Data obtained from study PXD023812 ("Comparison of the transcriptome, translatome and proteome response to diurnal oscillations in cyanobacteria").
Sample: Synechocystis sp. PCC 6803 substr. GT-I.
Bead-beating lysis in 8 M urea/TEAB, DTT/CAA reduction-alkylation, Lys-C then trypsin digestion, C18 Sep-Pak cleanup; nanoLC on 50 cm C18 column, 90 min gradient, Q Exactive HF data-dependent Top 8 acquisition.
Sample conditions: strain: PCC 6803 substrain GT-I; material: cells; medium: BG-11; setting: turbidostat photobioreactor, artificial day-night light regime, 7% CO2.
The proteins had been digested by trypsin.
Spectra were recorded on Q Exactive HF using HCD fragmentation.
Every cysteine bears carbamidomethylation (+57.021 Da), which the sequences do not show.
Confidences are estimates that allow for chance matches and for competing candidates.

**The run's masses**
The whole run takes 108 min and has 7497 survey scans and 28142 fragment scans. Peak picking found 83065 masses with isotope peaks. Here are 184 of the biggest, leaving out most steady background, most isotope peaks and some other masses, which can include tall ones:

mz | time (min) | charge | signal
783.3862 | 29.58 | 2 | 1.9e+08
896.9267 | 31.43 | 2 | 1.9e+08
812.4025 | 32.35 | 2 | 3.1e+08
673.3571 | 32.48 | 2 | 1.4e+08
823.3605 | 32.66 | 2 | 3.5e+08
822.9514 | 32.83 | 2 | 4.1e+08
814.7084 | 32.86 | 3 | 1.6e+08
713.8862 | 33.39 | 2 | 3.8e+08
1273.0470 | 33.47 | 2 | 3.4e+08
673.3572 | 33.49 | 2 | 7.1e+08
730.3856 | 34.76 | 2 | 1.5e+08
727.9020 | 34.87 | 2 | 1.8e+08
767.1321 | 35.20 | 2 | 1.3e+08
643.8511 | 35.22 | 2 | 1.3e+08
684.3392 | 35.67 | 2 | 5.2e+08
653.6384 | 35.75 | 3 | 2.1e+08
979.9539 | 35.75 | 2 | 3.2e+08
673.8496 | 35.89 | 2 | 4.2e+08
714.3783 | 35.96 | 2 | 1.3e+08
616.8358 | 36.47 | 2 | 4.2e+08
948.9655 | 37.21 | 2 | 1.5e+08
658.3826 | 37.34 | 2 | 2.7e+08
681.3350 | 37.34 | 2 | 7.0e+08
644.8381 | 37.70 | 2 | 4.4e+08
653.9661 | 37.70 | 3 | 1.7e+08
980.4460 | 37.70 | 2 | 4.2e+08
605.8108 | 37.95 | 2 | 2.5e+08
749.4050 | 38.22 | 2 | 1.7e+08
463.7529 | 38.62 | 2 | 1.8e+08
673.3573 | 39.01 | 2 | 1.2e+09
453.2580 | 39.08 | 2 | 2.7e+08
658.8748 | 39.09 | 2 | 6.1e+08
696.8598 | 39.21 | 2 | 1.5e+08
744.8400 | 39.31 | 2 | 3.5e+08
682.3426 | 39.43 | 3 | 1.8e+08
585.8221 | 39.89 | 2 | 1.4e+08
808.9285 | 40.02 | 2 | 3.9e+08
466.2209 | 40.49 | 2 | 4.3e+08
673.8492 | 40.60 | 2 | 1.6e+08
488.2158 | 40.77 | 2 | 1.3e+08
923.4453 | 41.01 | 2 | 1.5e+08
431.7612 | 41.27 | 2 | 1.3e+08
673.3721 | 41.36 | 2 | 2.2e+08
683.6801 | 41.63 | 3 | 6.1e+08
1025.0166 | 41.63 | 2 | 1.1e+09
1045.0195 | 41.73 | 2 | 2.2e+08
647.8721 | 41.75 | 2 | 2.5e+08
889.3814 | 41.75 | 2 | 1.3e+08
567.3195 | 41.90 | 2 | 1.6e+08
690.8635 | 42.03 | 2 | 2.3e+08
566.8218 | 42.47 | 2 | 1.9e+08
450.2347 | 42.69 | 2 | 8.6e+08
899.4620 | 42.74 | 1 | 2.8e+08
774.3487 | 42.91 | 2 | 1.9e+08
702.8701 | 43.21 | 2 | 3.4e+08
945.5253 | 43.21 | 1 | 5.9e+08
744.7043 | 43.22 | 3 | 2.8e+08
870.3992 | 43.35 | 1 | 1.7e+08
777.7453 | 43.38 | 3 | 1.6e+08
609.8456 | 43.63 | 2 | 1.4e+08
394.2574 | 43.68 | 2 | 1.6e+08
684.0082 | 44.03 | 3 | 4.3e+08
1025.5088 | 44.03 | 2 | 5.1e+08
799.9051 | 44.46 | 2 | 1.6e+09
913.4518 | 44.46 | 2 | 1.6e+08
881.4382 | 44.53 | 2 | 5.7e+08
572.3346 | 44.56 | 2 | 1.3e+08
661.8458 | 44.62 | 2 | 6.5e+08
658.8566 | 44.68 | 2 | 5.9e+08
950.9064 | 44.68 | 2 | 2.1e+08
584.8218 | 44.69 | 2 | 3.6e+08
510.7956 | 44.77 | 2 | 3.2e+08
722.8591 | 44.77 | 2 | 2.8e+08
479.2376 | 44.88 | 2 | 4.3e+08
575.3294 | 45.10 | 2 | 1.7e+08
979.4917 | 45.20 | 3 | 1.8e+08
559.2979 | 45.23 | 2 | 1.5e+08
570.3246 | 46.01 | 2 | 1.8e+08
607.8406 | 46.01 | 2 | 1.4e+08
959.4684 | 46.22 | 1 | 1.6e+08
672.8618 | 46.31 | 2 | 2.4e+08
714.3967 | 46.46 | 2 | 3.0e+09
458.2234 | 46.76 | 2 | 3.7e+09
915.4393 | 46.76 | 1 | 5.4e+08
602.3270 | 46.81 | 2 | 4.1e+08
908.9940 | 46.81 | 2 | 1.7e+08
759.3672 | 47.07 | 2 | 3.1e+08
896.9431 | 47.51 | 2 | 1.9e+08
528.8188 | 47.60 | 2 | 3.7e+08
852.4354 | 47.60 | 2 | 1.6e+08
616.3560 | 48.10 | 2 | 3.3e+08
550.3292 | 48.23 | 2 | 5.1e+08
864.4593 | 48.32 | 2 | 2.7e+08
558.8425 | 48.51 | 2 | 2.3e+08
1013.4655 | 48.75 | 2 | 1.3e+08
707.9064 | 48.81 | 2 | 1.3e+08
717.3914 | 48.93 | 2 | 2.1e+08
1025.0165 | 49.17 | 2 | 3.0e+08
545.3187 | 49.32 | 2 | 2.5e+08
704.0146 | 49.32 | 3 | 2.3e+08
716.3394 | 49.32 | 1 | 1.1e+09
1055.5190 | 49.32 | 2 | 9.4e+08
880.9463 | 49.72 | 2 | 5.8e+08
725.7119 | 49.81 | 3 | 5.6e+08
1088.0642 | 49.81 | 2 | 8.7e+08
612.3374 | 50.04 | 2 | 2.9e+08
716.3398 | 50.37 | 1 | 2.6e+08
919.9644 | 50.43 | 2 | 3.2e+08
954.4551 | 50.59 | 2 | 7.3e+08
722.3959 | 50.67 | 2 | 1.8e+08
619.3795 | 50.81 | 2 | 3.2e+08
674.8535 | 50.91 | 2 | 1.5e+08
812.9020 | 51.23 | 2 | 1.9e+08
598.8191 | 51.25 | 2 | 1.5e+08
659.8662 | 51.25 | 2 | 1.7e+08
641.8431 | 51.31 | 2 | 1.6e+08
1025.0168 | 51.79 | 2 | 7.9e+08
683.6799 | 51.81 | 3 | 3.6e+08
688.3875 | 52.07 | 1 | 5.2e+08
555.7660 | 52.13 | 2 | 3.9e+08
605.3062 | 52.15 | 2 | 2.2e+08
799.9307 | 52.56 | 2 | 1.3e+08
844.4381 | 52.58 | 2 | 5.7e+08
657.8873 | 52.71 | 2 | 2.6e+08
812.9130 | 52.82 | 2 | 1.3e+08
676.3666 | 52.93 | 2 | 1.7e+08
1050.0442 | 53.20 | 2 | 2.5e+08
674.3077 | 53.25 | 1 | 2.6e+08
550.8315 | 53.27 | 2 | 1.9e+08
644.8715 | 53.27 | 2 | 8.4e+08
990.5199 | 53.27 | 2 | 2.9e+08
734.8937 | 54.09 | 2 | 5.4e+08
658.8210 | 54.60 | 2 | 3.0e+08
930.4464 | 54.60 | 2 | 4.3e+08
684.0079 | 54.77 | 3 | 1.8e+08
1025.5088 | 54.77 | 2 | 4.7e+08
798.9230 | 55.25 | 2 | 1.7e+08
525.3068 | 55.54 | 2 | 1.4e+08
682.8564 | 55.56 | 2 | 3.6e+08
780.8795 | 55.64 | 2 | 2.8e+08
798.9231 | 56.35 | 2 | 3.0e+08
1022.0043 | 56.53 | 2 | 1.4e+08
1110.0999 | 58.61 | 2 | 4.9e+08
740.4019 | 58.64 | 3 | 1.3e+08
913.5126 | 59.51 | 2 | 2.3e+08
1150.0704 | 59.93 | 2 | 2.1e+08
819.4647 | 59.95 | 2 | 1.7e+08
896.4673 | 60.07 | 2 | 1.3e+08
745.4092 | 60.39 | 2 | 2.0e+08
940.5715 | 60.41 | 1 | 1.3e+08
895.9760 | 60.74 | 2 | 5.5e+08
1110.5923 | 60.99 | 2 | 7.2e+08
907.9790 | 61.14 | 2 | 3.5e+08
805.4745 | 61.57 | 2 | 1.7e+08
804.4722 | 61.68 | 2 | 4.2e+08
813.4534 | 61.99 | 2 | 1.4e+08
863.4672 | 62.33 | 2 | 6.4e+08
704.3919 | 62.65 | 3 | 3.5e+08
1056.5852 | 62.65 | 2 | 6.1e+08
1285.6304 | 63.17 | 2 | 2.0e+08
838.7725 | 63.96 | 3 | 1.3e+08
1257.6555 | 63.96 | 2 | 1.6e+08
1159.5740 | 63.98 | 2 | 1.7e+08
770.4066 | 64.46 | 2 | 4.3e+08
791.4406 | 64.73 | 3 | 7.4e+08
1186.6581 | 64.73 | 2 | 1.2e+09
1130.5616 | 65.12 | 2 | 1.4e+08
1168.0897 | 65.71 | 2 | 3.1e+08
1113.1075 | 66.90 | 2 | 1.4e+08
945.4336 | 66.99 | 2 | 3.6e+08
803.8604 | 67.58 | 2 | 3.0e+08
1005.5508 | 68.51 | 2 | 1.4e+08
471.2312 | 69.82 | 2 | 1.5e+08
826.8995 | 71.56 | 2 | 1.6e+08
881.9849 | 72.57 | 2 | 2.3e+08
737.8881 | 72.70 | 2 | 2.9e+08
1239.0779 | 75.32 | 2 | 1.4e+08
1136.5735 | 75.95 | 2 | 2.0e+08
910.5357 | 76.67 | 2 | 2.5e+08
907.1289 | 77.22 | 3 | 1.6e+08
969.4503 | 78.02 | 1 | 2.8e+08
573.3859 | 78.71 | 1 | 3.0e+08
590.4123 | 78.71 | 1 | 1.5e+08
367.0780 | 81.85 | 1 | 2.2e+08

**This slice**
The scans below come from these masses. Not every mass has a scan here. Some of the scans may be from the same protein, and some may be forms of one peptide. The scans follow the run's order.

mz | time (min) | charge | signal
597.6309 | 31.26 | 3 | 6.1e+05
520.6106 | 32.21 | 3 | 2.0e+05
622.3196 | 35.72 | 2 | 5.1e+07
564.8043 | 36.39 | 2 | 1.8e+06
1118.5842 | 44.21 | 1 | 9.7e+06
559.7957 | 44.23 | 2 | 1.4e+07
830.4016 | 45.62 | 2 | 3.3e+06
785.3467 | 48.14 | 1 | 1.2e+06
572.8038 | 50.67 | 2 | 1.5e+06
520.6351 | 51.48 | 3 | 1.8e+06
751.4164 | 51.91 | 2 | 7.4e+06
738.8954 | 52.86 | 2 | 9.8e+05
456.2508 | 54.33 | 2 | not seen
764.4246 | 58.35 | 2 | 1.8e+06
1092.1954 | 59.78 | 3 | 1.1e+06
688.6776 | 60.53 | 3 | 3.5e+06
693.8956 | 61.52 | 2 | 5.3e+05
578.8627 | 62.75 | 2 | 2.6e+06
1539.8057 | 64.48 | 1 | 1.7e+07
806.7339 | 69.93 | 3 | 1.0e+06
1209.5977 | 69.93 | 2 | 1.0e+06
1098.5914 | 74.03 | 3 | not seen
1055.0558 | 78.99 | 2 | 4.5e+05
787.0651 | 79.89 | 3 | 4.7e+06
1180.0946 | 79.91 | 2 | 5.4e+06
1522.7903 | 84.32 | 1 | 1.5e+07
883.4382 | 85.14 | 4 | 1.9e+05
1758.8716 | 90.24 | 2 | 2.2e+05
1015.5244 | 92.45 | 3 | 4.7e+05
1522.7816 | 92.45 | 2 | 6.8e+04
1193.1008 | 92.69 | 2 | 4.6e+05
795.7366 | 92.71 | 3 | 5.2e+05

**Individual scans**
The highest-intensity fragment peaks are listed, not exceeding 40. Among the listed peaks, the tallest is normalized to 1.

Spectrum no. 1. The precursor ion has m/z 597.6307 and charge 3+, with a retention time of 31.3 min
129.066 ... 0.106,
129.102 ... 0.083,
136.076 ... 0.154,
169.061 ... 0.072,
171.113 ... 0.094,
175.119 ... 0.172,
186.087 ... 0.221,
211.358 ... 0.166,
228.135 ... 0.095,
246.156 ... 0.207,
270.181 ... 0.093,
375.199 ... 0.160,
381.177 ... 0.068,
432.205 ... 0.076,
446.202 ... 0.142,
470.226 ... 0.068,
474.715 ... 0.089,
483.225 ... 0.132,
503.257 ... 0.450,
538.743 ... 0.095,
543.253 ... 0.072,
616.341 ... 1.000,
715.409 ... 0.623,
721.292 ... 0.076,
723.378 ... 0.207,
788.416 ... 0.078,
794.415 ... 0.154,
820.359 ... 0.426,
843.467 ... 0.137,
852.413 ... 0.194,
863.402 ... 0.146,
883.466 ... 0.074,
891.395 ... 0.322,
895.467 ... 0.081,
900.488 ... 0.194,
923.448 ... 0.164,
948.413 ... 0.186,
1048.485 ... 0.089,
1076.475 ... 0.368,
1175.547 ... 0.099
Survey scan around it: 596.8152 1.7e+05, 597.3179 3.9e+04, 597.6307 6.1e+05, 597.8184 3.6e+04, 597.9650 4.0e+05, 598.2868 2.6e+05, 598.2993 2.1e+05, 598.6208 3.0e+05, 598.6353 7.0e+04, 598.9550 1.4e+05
Ranked matches:
  VDRGDYGGAGQVLQEAR (0.99)
Matched peaks: 175.119 y1, 246.156 y2, 375.199 y3, 503.257 y4, 616.341 y5, 715.409 y6, 843.467 y7, 900.488 y8, 543.253 b5, 820.359 b8, 891.395 b9, 446.202 b9++, 948.413 b10, 474.715 b10++, 1076.475 b11, 538.743 b11++, 1175.547 b12, 883.466 y8-NH3, 863.402 a9, 1048.485 a11, 129.066 int. GA, 186.087 int. GQ, 228.135 int. QV, 136.076 imm Y

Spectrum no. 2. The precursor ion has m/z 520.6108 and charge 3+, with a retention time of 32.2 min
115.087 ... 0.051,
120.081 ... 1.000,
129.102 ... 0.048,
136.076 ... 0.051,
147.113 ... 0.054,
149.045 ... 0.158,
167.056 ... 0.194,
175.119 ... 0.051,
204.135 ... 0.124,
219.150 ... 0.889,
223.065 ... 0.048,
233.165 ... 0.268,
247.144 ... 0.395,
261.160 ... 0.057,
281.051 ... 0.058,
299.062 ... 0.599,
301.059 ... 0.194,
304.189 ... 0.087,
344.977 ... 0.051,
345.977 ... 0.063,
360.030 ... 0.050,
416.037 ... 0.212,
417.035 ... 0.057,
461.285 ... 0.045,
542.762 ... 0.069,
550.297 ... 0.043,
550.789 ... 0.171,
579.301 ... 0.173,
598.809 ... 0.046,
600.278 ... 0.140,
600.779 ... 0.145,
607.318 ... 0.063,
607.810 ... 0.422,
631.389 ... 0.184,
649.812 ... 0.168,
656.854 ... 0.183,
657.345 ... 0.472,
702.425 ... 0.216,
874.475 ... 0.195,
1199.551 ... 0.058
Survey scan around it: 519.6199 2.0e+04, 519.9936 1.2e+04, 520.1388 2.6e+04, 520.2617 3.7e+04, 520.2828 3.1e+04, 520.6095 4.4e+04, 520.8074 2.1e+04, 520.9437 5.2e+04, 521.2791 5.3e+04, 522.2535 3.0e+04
Ranked matches:
  FVVGGPQ[Deamidated]GDAGLTGRK (0.95)
Matched peaks: 147.113 y1, 461.285 y4, 631.389 y6, 702.425 y7, 874.475 y9, 550.789 y11++, 579.301 y12++, 607.810 y13++, 657.345 y14++, 247.144 b2, 129.102 y1-H2O, 598.809 y13-H2O++, 219.150 a2, 120.081 imm F

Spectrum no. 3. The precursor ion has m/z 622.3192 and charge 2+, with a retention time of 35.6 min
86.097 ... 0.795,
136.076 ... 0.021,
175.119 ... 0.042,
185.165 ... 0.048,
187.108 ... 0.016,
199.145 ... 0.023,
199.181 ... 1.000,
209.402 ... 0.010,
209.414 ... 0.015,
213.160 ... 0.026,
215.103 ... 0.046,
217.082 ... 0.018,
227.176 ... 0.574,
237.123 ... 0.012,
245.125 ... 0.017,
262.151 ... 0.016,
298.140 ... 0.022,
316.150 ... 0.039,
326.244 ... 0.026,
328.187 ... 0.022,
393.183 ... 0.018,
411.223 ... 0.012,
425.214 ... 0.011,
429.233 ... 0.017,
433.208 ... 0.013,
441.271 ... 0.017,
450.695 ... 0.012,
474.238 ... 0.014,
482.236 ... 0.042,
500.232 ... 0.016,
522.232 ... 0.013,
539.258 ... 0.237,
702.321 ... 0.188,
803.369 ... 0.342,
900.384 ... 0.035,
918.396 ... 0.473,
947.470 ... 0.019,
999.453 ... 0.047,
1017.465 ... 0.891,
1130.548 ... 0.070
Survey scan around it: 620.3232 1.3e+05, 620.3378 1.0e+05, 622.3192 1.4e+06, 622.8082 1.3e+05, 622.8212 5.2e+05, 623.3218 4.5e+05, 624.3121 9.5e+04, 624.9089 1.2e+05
Ranked matches:
  IIVDTYGGYSR (0.99)
Matched peaks: 175.119 y1, 262.151 y2, 425.214 y3, 482.236 y4, 539.258 y5, 702.321 y6, 803.369 y7, 918.396 y8, 1017.465 y9, 1130.548 y10, 227.176 b2, 326.244 b3, 441.271 b4, 245.125 y2-NH3, 522.232 y5-NH3, 393.183 y7-H2O++, 900.384 y8-H2O, 450.695 y8-H2O++, 999.453 y9-H2O, 500.232 y9-H2O++, 199.181 a2, 185.165 int. IV-CO, 187.108 int. VD-CO, 213.160 int. IV, 215.103 int. VD, 217.082 int. DT, 298.140 int. VDT-H2O, 316.150 int. VDT, 328.187 int. IVD, 429.233 int. IVDT, 86.097 imm L/I, 136.076 imm Y

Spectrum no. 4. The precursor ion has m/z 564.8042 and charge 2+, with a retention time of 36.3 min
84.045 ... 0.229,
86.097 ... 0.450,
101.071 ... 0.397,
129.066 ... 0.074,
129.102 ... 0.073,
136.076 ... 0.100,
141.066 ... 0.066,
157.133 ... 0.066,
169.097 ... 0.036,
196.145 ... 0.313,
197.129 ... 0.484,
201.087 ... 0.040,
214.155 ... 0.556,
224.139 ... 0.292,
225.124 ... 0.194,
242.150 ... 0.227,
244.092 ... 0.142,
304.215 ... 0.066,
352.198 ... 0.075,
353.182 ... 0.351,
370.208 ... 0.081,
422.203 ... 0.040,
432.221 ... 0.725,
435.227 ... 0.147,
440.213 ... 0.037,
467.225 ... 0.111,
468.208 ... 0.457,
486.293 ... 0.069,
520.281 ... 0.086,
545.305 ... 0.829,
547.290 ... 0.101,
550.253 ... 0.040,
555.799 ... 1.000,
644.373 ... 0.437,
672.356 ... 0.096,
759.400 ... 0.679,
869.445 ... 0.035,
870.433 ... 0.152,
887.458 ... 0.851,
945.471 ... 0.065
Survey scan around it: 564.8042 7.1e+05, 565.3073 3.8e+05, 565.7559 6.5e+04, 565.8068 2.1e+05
Ranked matches:
  QLQDVLGREA (0.99)
Matched peaks: 432.221 y4, 545.305 y5, 644.373 y6, 759.400 y7, 887.458 y8, 242.150 b2, 370.208 b3, 520.281 b9++, 201.087 y2-H2O, 869.445 y8-H2O, 870.433 y8-NH3, 435.227 y8-H2O++, 224.139 b2-H2O, 225.124 b2-NH3, 352.198 b3-H2O, 353.182 b3-NH3, 467.225 b4-H2O, 468.208 b4-NH3, 101.071 a1, 214.155 a2, 555.799 prec-H2O++, 244.092 int. QD, 84.045 imm E-H2O, 86.097 imm L/I

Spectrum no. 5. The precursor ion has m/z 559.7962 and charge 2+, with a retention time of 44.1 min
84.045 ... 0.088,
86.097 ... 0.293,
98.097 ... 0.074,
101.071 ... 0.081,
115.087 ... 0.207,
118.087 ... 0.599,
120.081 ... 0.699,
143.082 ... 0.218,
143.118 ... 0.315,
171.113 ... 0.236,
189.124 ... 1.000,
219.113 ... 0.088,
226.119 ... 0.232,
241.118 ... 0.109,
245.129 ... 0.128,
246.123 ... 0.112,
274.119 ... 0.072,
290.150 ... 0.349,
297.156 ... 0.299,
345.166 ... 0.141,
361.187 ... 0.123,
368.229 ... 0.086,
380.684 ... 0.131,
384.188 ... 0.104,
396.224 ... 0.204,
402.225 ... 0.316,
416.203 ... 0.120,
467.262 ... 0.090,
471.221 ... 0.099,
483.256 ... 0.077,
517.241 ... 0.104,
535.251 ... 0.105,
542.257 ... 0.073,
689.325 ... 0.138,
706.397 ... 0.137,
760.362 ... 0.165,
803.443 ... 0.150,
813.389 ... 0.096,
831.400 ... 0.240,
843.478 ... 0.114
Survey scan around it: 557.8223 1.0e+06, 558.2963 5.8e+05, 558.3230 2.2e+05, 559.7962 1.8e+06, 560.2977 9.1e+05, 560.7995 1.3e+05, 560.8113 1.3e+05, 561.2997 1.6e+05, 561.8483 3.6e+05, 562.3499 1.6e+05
Ranked matches:
  AAFASSPQAVAV (0.99)
Matched peaks: 118.087 y1, 189.124 y2, 143.082 b2, 290.150 b3, 361.187 b4, 535.251 b6, 760.362 b8, 831.400 b9, 171.113 y2-H2O, 517.241 b6-H2O, 813.389 b9-H2O, 115.087 a2, 219.113 int. AF, 226.119 int. PQ, 297.156 int. PQA, 384.188 int. SPQA, 396.224 int. PQAV, 467.262 int. PQAVA, 84.045 imm Q-NH3, 101.071 imm Q, 120.081 imm F

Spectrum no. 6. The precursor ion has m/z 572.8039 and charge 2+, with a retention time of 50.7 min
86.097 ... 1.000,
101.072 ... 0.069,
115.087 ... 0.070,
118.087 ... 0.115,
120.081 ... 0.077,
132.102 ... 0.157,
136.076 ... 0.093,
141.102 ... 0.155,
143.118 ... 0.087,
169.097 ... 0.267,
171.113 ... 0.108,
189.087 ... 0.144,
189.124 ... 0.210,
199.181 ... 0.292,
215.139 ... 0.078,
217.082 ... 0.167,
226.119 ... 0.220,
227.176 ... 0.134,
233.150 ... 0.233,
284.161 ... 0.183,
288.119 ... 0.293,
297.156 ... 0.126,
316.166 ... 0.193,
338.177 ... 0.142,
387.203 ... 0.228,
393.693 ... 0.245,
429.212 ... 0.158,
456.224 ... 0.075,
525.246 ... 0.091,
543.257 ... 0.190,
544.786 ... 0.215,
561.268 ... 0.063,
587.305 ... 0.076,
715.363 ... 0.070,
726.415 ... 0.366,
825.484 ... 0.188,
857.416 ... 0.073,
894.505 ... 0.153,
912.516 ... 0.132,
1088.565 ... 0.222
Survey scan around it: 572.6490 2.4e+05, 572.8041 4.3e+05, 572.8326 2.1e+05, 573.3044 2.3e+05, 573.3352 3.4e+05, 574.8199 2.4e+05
Relative to scan 5, the neutral mass is about 26.02 Da heavier. Recurring here: scan 5's y1 and y2. Shifted by that mass: that scan's b2 to 169.097, b3 to 316.166, b4 to 387.203, b6 to 561.268, b9 to 857.416.
Ranked matches:
  [Delta:H(2)C(2)]-AAFASSPQAVAV (0.85)
Matched peaks: 118.087 y1, 189.124 y2, 169.097 b2, 316.166 b3, 387.203 b4, 561.268 b6, 857.416 b9, 171.113 y2-H2O, 456.224 b5-H2O, 543.257 b6-H2O, 141.102 a2, 297.156 int. PQA, 101.072 imm Q, 120.081 imm F

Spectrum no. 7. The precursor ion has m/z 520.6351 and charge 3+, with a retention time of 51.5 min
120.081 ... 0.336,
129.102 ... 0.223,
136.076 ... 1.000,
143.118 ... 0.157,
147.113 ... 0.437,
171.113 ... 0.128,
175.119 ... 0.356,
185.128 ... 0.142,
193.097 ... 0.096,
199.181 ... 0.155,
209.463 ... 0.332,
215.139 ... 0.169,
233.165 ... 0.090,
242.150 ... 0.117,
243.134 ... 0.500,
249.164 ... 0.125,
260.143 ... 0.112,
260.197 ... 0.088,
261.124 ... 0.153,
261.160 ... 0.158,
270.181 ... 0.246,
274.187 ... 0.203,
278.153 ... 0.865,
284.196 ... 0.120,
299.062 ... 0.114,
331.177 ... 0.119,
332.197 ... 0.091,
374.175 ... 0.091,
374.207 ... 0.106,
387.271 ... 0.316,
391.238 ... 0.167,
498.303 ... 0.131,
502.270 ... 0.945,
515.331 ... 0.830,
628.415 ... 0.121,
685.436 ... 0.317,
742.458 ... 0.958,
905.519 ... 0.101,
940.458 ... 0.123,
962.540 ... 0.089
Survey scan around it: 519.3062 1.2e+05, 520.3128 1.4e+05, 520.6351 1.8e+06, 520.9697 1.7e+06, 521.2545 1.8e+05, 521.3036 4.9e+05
Ranked matches:
  VGIIGASGYGGIQLVR (0.99)
Matched peaks: 175.119 y1, 274.187 y2, 387.271 y3, 515.331 y4, 628.415 y5, 685.436 y6, 742.458 y7, 905.519 y8, 962.540 y9, 270.181 b3, 498.303 y4-NH3, 129.102 a2, 143.118 int. GI-CO, 171.113 int. GI, 242.150 int. IQ, 284.196 int. GII, 136.076 imm Y

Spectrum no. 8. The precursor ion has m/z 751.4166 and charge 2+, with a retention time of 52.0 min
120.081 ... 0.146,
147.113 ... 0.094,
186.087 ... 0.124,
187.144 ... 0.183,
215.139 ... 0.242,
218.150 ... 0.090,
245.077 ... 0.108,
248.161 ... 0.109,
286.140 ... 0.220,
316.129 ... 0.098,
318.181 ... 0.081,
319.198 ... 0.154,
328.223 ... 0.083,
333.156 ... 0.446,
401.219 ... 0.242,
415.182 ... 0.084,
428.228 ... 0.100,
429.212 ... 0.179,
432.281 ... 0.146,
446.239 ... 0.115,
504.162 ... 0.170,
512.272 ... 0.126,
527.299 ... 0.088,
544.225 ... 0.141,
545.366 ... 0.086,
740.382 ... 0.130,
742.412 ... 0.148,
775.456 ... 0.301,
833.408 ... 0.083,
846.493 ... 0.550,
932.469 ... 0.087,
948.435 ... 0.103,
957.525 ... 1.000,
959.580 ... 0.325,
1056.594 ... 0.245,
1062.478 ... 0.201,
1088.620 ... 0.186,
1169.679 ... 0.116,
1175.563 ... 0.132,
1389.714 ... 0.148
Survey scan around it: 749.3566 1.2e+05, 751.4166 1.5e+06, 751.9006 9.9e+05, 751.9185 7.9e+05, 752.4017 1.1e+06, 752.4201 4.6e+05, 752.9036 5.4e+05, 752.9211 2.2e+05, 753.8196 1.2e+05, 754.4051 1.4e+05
Ranked matches:
  QGFIVPETAIIDAK (0.99)
Matched peaks: 147.113 y1, 218.150 y2, 957.525 y9, 1056.594 y10, 186.087 b2, 333.156 b3, 446.239 b4, 316.129 b3-NH3, 428.228 b4-H2O, 429.212 b4-NH3, 527.299 b5-H2O, 742.412 prec-H2O++, 318.181 int. GFI, 512.272 int. PETAI, 120.081 imm F
Probable second peptide in the scan: LGDEELATEILATK/2 at m/z 751.90, with 248.161 y2, 286.140 b3, 319.198 y3, 415.182 b4, 432.281 y4, 544.225 b5, 545.366 y5, 775.456 y7, 846.493 y8, 959.580 y9, 1088.620 y10, 1389.714 y13

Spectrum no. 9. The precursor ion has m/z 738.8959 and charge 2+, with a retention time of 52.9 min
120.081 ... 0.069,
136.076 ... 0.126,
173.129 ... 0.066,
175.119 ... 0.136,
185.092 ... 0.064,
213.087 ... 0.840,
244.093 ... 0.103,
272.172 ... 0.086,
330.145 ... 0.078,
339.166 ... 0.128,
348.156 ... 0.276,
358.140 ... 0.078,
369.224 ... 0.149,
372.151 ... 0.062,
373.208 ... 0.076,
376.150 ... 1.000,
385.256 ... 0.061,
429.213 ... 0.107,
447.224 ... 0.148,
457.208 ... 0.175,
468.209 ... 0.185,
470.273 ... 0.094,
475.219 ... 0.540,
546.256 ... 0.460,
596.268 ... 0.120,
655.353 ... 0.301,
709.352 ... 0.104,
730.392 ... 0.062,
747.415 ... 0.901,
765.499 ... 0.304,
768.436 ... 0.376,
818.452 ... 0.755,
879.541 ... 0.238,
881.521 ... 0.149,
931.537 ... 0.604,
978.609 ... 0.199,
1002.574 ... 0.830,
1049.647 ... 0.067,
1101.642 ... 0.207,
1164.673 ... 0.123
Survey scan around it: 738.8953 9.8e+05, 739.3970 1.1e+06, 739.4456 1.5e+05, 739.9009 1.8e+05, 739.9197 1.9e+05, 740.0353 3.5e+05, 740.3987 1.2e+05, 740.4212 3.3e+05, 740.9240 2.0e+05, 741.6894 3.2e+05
Ranked matches:
  [Gln->pyro-Glu]-QLNEQILGQTPRP (0.99)
Matched peaks: 272.172 y2, 369.224 y3, 470.273 y4, 655.353 y6, 768.436 y7, 881.521 y8, 339.166 b3, 468.209 b4, 596.268 b5, 709.352 b6

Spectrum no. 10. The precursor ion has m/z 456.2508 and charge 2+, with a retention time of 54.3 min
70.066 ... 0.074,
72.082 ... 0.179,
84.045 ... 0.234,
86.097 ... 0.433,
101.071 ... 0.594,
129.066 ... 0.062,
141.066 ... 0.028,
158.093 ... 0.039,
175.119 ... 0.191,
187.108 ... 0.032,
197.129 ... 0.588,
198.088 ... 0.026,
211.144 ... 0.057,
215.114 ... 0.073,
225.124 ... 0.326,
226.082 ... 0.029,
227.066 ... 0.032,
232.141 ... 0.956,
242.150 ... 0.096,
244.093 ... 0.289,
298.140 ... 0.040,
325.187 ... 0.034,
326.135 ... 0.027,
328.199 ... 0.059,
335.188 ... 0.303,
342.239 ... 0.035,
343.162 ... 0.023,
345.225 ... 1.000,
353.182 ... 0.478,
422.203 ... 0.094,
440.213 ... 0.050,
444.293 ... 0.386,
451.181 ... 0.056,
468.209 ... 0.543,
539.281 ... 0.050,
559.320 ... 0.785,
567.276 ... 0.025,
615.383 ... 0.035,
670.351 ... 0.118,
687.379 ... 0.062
Ranked matches:
  [Gln->pyro-Glu]-QLQDVLGR (0.99)
Matched peaks: 175.119 y1, 232.141 y2, 345.225 y3, 444.293 y4, 559.320 y5, 687.379 y6, 225.124 b2, 353.182 b3, 468.209 b4, 567.276 b5, 158.093 y1-NH3, 215.114 y2-NH3, 328.199 y3-NH3, 670.351 y6-NH3, 335.188 y6-H2O++, 451.181 b4-NH3, 84.045 a1, 197.129 a2, 325.187 a3, 440.213 a4, 539.281 a5, 242.150 int. LQ, 244.093 int. QD, 343.162 int. QDV, 72.082 imm V, 86.097 imm L/I, 101.071 imm Q

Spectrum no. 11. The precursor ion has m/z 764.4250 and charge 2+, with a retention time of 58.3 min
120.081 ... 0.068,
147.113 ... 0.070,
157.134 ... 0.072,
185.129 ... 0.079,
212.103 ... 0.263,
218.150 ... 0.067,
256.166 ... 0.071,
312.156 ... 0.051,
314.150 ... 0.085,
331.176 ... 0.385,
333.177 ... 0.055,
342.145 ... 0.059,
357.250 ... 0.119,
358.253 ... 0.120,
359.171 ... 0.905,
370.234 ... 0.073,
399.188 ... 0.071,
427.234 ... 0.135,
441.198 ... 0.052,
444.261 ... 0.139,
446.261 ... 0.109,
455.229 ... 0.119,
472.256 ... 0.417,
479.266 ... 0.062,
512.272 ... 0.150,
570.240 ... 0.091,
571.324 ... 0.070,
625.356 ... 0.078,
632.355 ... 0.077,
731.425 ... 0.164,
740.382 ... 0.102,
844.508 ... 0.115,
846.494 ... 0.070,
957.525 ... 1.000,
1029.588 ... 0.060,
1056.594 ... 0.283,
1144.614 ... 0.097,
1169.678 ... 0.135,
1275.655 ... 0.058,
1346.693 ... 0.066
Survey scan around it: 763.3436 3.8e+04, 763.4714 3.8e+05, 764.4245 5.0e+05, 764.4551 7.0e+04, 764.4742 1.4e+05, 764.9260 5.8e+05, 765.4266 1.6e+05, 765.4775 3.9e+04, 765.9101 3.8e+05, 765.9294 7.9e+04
Compared with scan 8, this peptide measures about 26.02 Da heavier. Recurring here: that scan's y1, y2, y9 and y10. Moved by the same mass: that scan's b2 to 212.103, b3 to 359.171, b4 to 472.256.
Ranked matches:
  [Delta:H(2)C(2)]-QGFIVPETAIIDAK (0.90)
Matched peaks: 147.113 y1, 218.150 y2, 333.177 y3, 446.261 y4, 731.425 y7, 957.525 y9, 479.266 y9++, 1056.594 y10, 1169.678 y11, 212.103 b2, 359.171 b3, 472.256 b4, 571.324 b5, 342.145 b3-NH3, 455.229 b4-NH3, 331.176 a3, 444.261 a4, 157.134 int. AI-CO, 185.129 int. AI, 399.188 int. PETA, 512.272 int. PETAI, 625.356 int. PETAII, 120.081 imm F

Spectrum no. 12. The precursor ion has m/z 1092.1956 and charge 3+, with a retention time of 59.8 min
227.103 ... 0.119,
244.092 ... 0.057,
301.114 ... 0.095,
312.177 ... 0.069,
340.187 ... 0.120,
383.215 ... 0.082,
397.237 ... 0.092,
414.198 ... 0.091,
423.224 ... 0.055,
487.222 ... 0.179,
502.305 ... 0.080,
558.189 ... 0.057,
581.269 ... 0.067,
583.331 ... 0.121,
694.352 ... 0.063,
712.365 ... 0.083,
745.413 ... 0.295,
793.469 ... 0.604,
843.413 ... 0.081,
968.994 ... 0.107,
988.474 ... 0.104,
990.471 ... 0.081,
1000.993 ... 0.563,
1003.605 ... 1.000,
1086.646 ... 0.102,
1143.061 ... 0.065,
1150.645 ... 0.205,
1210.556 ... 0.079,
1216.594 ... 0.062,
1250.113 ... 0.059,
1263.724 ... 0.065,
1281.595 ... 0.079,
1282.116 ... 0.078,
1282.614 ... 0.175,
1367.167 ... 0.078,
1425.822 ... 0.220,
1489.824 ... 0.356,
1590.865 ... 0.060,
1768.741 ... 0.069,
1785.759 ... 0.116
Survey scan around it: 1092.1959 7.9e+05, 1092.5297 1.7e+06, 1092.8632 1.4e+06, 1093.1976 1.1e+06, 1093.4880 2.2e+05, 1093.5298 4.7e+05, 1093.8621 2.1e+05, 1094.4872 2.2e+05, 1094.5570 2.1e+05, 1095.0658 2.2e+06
Ranked matches:
  IGAGDQGLMFGYACNETPELM[Oxidation]PLPISLAHR (0.99)
Matched peaks: 312.177 y2, 383.215 y3, 583.331 y5, 793.469 y7, 397.237 y7++, 1003.605 y9, 502.305 y9++, 1150.645 y10, 1263.724 y11, 1489.824 y13, 745.413 y13++, 1590.865 y14, 1143.061 y20++, 1216.594 y21++, 1282.116 y22++, 1367.167 y24++, 414.198 b5, 712.365 b8, 990.471 b10, 1210.556 b12, 1281.595 b13, 1785.759 b17, 1086.646 y10-CH4SO, 1425.822 y13-CH4SO, 1250.113 y22-CH4SO++, 581.269 b7-H2O, 694.352 b8-H2O, 1768.741 b17-NH3, 227.103 int. PE, 244.092 int. DQ, 301.114 int. GDQ, 340.187 int. PEL, 487.222 int. PELM[Oxidation], 1282.614 y22++ M+1

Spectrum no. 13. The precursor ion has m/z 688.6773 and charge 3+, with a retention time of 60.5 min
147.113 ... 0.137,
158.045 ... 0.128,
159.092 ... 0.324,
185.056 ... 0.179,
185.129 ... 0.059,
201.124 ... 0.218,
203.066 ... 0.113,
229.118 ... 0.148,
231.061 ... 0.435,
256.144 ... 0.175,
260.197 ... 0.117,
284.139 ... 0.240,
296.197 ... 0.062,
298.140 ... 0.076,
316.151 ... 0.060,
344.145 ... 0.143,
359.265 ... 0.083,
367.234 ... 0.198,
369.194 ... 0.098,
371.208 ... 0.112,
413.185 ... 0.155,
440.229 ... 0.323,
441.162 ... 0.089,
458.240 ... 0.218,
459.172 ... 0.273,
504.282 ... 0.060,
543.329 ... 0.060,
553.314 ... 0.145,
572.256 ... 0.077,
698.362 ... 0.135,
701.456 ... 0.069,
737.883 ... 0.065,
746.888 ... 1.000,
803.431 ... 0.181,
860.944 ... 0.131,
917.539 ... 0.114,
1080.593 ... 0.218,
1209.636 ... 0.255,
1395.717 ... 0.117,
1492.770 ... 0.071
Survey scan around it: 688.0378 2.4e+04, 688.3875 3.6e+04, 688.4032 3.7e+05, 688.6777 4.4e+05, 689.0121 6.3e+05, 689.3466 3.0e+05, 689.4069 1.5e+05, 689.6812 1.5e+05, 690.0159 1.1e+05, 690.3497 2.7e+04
Ranked matches:
  N[Deamidated]DLDLPWEYTDKVDVLK (0.98)
Matched peaks: 147.113 y1, 260.197 y2, 359.265 y3, 701.456 y6, 917.539 y8, 1080.593 y9, 1209.636 y10, 1395.717 y11, 698.362 y11++, 1492.770 y12, 746.888 y12++, 803.431 y13++, 860.944 y14++, 231.061 b2, 344.145 b3, 459.172 b4, 572.256 b5, 737.883 y12-H2O++, 441.162 b4-H2O, 203.066 a2, 316.151 a3, 201.124 int. DL-CO, 229.118 int. DL, 256.144 int. PW-CO, 284.139 int. PW, 413.185 int. PWE, 159.092 imm W

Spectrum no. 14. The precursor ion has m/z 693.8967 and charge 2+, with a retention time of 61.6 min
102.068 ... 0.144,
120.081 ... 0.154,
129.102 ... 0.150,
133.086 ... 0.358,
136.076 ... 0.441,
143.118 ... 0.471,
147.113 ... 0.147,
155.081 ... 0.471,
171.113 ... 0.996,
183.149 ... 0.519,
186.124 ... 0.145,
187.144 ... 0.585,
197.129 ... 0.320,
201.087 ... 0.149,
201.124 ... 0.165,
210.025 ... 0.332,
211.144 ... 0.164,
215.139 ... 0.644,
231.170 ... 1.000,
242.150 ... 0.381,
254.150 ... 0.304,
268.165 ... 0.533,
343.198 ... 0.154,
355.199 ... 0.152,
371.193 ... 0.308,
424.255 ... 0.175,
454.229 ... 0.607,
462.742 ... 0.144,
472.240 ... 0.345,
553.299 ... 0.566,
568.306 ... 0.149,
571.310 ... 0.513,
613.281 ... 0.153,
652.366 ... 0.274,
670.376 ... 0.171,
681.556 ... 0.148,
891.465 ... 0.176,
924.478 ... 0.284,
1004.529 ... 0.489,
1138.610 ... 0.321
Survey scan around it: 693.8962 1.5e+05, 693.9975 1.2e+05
Ranked matches:
  VAAETVVNTGLTLV (0.99)
Matched peaks: 231.170 y2, 171.113 b2, 242.150 b3, 371.193 b4, 472.240 b5, 571.310 b6, 670.376 b7, 454.229 b5-H2O, 553.299 b6-H2O, 652.366 b7-H2O, 924.478 b10-H2O, 1138.610 b12-H2O, 143.118 a2, 343.198 a4, 187.144 int. LT-CO, 197.129 int. LT-H2O, 201.087 int. AE, 201.124 int. TV, 215.139 int. LT

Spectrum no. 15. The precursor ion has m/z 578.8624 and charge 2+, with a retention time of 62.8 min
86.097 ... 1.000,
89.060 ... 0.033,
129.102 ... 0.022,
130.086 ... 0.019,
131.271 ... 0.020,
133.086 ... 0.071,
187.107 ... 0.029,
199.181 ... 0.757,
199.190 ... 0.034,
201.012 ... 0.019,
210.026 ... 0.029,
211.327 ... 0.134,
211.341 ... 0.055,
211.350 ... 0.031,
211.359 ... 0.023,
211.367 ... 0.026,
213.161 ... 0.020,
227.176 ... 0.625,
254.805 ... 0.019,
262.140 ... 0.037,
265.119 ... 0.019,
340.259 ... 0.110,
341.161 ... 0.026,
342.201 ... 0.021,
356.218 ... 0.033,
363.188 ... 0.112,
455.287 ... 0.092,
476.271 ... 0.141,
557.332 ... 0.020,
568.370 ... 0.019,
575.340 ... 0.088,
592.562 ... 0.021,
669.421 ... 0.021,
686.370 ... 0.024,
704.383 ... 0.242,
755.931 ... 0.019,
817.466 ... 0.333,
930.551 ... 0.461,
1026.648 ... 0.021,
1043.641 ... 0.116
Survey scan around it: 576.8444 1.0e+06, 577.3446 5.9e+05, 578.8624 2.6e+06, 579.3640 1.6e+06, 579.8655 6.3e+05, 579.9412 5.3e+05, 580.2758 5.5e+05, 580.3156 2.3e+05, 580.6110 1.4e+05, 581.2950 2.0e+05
Ranked matches:
  ILLLEVLTDK (0.99)
Matched peaks: 262.140 y2, 363.188 y3, 476.271 y4, 575.340 y5, 704.383 y6, 817.466 y7, 930.551 y8, 1043.641 y9, 227.176 b2, 340.259 b3, 129.102 y1-H2O, 130.086 y1-NH3, 557.332 y5-H2O, 686.370 y6-H2O, 199.181 a2, 213.161 int. VL, 342.201 int. LEV, 356.218 int. LLE, 455.287 int. LLEV, 86.097 imm L/I

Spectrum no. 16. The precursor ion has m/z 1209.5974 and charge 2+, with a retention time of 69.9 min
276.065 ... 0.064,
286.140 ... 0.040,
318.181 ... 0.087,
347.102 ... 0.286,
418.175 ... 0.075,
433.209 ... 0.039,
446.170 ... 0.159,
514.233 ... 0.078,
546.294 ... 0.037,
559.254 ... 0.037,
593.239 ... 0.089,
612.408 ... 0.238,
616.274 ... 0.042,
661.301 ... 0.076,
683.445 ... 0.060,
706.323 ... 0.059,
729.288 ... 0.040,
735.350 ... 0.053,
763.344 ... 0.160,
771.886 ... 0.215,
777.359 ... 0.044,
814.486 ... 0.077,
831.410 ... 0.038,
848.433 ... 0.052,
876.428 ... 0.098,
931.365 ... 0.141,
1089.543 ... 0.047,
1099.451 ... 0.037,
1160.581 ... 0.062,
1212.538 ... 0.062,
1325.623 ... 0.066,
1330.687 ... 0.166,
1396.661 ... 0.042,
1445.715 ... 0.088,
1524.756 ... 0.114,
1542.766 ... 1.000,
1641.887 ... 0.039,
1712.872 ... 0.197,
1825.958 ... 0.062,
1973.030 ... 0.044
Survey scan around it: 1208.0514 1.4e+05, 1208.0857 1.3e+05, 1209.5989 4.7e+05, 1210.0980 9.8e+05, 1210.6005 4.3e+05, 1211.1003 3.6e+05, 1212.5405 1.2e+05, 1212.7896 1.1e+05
Ranked matches:
  CDAVFLGLPN[Deamidated]GLACDMAPALLAK (0.99)
Matched peaks: 612.408 y6, 683.445 y7, 814.486 y8, 1089.543 y10, 1160.581 y11, 1330.687 y13, 1445.715 y14, 1542.766 y15, 771.886 y15++, 1712.872 y17, 1825.958 y18, 1973.030 y19, 276.065 b2, 347.102 b3, 446.170 b4, 593.239 b5, 706.323 b6, 763.344 b7, 876.428 b8, 1524.756 y15-H2O, 848.433 y17-NH3++, 418.175 a4, 735.350 a7, 286.140 int. DAV, 318.181 int. AVF, 433.209 int. DAVF

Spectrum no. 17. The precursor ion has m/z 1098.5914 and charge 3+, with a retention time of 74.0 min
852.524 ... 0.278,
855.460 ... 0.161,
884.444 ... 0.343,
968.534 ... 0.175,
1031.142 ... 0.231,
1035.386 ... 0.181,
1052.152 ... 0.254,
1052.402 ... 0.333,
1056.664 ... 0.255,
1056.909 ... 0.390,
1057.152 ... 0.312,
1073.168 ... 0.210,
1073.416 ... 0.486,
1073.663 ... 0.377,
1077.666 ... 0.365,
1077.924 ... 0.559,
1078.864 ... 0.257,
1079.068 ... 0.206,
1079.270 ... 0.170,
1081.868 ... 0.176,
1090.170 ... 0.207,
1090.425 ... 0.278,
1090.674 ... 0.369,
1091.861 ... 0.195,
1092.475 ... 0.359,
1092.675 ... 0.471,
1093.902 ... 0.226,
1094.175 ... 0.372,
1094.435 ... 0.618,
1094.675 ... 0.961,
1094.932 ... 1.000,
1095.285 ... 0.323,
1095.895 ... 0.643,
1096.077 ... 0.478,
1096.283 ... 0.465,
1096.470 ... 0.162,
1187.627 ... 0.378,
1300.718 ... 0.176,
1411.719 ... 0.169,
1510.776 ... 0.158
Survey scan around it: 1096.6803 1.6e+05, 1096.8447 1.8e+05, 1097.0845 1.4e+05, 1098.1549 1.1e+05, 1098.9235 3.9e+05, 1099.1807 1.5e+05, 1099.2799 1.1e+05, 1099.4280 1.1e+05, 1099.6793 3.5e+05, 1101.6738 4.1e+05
Ranked matches: no reliable match

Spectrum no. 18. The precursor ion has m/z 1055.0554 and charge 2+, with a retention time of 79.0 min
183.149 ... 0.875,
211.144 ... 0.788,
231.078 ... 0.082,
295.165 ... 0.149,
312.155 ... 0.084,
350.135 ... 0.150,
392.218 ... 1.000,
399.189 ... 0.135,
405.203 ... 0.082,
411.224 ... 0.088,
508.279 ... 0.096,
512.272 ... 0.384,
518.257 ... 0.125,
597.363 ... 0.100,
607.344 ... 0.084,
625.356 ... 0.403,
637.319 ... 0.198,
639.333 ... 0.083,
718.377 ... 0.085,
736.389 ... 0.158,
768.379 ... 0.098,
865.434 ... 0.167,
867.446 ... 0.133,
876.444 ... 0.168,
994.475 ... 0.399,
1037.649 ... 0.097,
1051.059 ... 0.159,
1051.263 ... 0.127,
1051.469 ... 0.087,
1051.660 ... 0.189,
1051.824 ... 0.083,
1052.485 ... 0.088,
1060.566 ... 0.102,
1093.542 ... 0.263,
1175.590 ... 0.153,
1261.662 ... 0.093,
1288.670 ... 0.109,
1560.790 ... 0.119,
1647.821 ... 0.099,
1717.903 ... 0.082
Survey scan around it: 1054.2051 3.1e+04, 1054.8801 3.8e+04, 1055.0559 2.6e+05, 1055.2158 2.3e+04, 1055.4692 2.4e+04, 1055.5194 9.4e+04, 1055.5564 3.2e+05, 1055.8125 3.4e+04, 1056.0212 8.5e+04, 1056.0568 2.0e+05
Ranked matches:
  SPDVLIPEPLAEVEEVPIY (0.90)
Matched peaks: 295.165 y2, 392.218 y3, 399.189 b4, 512.272 b5, 625.356 b6, 1261.662 b12, 1717.903 b16, 607.344 b6-H2O, 597.363 a6, 312.155 int. PDV, 411.224 int. EPLA, 508.279 int. PEPLA, 637.319 int. PEPLAE, 639.333 int. PLAEVE

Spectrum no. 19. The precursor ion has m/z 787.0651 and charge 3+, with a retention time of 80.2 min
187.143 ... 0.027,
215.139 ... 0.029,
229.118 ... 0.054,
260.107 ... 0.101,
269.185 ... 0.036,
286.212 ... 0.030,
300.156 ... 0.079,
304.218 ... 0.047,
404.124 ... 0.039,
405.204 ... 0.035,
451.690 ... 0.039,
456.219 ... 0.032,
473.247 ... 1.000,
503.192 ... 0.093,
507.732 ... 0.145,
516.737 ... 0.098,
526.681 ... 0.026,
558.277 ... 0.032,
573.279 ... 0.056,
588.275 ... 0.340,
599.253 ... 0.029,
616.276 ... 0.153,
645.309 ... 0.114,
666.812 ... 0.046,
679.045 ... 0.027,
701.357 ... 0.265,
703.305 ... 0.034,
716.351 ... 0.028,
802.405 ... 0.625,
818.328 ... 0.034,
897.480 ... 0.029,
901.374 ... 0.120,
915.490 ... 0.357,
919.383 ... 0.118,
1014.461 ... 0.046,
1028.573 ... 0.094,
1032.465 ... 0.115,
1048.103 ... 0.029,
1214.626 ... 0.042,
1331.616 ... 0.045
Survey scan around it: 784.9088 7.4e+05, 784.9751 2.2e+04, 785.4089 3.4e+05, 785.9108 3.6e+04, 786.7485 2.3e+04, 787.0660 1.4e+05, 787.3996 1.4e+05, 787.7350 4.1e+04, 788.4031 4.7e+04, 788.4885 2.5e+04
Ranked matches:
  VCDQISDTILDALLTLDPNSR (0.99)
Matched peaks: 473.247 y4, 588.275 y5, 701.357 y6, 802.405 y7, 915.490 y8, 1028.573 y9, 260.107 b2, 503.192 b4, 616.276 b5, 703.305 b6, 818.328 b7, 919.383 b8, 1032.465 b9, 1331.616 b12, 456.219 y4-NH3, 897.480 y8-H2O, 599.253 b5-NH3, 901.374 b8-H2O, 1014.461 b9-H2O, 187.143 int. TI-CO, 215.139 int. TI, 229.118 int. LD, 300.156 int. LDA, 404.124 int. CDQ

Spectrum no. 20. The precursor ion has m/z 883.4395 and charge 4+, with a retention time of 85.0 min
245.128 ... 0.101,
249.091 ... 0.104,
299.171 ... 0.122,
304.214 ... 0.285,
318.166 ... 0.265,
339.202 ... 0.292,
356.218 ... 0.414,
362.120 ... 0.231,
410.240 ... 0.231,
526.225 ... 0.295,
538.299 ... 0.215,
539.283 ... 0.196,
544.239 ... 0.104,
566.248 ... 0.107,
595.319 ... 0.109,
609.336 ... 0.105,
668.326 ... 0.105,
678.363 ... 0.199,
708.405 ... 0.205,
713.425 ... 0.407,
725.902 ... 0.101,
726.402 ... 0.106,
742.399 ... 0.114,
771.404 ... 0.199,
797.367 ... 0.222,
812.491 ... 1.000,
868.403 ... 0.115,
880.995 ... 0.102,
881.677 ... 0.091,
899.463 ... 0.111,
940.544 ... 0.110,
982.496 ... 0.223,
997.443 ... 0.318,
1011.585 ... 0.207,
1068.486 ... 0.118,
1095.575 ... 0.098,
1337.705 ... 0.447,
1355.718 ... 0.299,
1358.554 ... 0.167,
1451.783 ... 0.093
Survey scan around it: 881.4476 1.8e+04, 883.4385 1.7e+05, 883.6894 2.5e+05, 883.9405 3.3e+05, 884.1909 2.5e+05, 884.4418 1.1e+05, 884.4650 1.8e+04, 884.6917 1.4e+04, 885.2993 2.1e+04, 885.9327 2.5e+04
Ranked matches:
  LLEPFLVQADQTILGQAPAAVAEEEAEMM[Oxidation]TLGE (0.80)
  LLEPFLVQADQTILGQAPAAVAEEEAEM[Oxidation]MTLGE (0.10)
The doubt is over which residue is modified.
Matched peaks (best match): 318.166 y3, 566.248 y5, 356.218 b3, 713.425 b6, 812.491 b7, 940.544 b8, 1011.585 b9, 1355.718 b12, 1337.705 b12-H2O, 1451.783 b13-NH3, 245.128 int. PF, 249.091 int. M[Oxidation]T, 299.171 int. VQA, 339.202 int. PAAV, 410.240 int. PAAVA, 539.283 int. PAAVAE

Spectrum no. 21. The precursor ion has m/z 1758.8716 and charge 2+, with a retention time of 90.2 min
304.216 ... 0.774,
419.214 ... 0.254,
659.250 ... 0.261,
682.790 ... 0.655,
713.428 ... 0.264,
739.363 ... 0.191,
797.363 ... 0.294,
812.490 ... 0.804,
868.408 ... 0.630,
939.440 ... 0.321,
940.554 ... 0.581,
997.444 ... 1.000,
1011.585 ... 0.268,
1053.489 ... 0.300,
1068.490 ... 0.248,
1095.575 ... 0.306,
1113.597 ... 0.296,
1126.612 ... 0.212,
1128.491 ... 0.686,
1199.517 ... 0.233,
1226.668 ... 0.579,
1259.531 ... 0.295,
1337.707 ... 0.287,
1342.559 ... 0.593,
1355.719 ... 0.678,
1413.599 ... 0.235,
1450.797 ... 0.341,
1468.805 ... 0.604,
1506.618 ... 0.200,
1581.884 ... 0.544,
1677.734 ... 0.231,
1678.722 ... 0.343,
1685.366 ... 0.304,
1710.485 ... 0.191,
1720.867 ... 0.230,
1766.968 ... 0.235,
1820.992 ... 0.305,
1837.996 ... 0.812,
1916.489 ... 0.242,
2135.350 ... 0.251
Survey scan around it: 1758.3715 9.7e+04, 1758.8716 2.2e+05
Ranked matches:
  LLEPFLVQADQTILGQAPAAVAEEEAEMMTLGE as its M+2 isotope (0.90)
Matched peaks: 419.214 y4, 1677.734 y16, 713.428 b6, 812.490 b7, 940.554 b8, 1011.585 b9, 1126.612 b10, 1355.719 b12, 1468.805 b13, 1581.884 b14, 1766.968 b16, 1837.996 b17, 1337.707 b12-H2O, 1450.797 b13-H2O, 1820.992 b17-NH3

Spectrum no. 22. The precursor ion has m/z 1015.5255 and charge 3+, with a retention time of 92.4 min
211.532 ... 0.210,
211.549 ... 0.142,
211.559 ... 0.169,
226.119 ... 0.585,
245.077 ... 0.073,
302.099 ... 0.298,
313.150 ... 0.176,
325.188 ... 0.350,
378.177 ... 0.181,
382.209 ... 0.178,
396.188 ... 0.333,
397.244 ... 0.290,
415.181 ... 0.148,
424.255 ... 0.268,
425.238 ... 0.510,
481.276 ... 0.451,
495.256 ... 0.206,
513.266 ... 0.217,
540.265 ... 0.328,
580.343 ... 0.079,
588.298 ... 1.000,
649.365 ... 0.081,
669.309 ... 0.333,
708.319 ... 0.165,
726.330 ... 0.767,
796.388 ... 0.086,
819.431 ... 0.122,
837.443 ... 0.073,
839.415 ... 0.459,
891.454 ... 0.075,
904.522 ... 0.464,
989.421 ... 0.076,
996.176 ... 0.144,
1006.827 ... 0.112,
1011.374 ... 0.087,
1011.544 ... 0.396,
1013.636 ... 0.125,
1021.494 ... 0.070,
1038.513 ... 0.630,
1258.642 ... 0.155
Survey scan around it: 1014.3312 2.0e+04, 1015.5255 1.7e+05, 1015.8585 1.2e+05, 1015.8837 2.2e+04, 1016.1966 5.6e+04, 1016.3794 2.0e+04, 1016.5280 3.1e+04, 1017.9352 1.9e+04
Ranked matches:
  [Gln->pyro-Glu]-QSLIDEGIQASLWEPQVGVPLNVPQSTVG (0.90)
Matched peaks: 588.298 y6, 1011.544 y10, 425.238 b4, 540.265 b5, 669.309 b6, 726.330 b7, 839.415 b8, 1038.513 b10, 708.319 b7-H2O, 397.244 a4, 226.119 int. PQ, 245.077 int. DE, 302.099 int. DEG, 313.150 int. PQS, 325.188 int. PQV, 382.209 int. PQVG, 415.181 int. IDEG, 424.255 int. VPLN, 481.276 int. PQVGV, 513.266 int. PQSTV, 649.365 int. PLNVPQ

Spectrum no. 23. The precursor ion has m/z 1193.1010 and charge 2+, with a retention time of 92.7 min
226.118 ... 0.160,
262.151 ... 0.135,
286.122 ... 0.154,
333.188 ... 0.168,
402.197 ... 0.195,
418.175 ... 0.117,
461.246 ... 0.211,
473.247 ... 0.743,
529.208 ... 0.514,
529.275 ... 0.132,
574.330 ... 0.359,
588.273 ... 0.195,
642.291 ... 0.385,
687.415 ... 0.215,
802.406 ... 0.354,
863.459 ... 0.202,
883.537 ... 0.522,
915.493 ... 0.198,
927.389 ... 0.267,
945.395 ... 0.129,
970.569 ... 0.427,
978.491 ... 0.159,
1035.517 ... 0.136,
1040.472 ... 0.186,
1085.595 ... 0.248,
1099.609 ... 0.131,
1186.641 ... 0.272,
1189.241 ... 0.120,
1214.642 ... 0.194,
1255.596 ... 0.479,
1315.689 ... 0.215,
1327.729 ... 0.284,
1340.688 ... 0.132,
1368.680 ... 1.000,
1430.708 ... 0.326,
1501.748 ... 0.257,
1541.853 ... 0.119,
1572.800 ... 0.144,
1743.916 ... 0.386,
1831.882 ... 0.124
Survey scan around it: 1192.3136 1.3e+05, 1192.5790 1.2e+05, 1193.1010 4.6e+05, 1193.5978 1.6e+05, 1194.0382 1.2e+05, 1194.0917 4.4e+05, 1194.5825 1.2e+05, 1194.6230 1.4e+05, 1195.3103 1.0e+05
Relative to scan 19, this peptide measures about 26.01 Da heavier. Shared peaks include scan 19's y4, y5, y7 and y8. Shifted by that mass: that scan's b2 to 286.122, b4 to 529.208, b5 to 642.291, b8 to 945.395.
Ranked matches:
  [Delta:H(2)C(2)]-VCDQISDTILDALLTLDPNSR (0.90)
Matched peaks: 262.151 y2, 473.247 y4, 588.273 y5, 802.406 y7, 915.493 y8, 1099.609 y10, 1214.642 y11, 1327.729 y12, 1541.853 y14, 1743.916 y16, 286.122 b2, 529.208 b4, 642.291 b5, 945.395 b8, 863.459 y16-H2O++, 927.389 b8-H2O, 1040.472 b9-H2O

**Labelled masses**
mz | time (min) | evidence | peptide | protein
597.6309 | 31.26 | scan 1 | VDRGDYGGAGQVLQEAR | Slr7060 protein (Q6ZED8)
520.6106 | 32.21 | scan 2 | FVVGGPQ[Deamidated]GDAGLTGRK | metK
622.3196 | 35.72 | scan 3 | IIVDTYGGYSR | metK
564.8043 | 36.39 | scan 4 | QLQDVLGREA | psbY
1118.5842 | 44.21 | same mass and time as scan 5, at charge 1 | AAFASSPQAVAV | metK
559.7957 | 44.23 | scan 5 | AAFASSPQAVAV | metK
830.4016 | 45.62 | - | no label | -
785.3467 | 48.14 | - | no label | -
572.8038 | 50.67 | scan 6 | [Delta:H(2)C(2)]-AAFASSPQAVAV | metK
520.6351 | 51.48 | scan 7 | VGIIGASGYGGIQLVR | argC
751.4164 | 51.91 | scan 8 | QGFIVPETAIIDAK | argC
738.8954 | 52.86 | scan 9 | [Gln->pyro-Glu]-QLNEQILGQTPRP | lytB
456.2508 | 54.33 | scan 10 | [Gln->pyro-Glu]-QLQDVLGR | psbY
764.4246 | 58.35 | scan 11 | [Delta:H(2)C(2)]-QGFIVPETAIIDAK | argC
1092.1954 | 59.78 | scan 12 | IGAGDQGLMFGYACNETPELM[Oxidation]PLPISLAHR | metK
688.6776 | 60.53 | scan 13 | N[Deamidated]DLDLPWEYTDKVDVLK | metK
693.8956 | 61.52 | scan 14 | VAAETVVNTGLTLV | metK
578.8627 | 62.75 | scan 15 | ILLLEVLTDK | lytB
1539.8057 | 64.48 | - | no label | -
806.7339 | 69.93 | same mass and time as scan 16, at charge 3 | CDAVFLGLPN[Deamidated]GLACDMAPALLAK | argC
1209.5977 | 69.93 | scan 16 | CDAVFLGLPN[Deamidated]GLACDMAPALLAK | argC
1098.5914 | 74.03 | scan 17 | no label | -
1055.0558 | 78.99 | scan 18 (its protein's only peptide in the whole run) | SPDVLIPEPLAEVEEVPIY | Sll0556 protein (Q55388) (rests on one peptide)
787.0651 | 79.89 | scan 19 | VCDQISDTILDALLTLDPNSR | metK
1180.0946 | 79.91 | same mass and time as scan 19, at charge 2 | VCDQISDTILDALLTLDPNSR | metK
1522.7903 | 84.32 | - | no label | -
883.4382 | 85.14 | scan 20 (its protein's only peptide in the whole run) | LLEPFLVQADQTILGQAPAAVAEEEAEMM[Oxidation]TLGE (site uncertain) | Slr0146 protein (P74445) (rests on one peptide)
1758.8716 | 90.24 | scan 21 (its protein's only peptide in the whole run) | LLEPFLVQADQTILGQAPAAVAEEEAEMMTLGE as its M+2 isotope | Slr0146 protein (P74445) (rests on one peptide)
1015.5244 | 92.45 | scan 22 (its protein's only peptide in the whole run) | [Gln->pyro-Glu]-QSLIDEGIQASLWEPQVGVPLNVPQSTVG | Sll0157 protein (Q55571) (rests on one peptide)
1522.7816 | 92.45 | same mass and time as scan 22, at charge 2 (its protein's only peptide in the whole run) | [Gln->pyro-Glu]-QSLIDEGIQASLWEPQVGVPLNVPQSTVG | Sll0157 protein (Q55571) (rests on one peptide)
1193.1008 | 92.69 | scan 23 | [Delta:H(2)C(2)]-VCDQISDTILDALLTLDPNSR | metK
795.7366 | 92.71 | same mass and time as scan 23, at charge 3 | [Delta:H(2)C(2)]-VCDQISDTILDALLTLDPNSR | metK

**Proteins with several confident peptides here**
- Scans 2, 3, 5, 6, 12, 13, 14, 19 and 23: 7 peptides of S-adenosylmethionine synthase (metK, P72871). These scans cover residues 26-60, 132-161, 258-284 and 398-426 of its 426 residues.
- Scans 4 and 10: 2 peptides of Photosystem II reaction center protein Y (psbY, P73676). These scans cover residues 30-39 of its 39 residues.
- Scans 7, 8, 11 and 16: 3 peptides of N-acetyl-gamma-glutamyl-phosphate reductase (argC, P54899). These scans cover residues 8-23, 73-95 and 169-182 of its 351 residues.
- Scans 9 and 15: 2 peptides of Amidase enhancer (lytB, Q55763). These scans cover residues 434-443 and 523-535 of its 535 residues.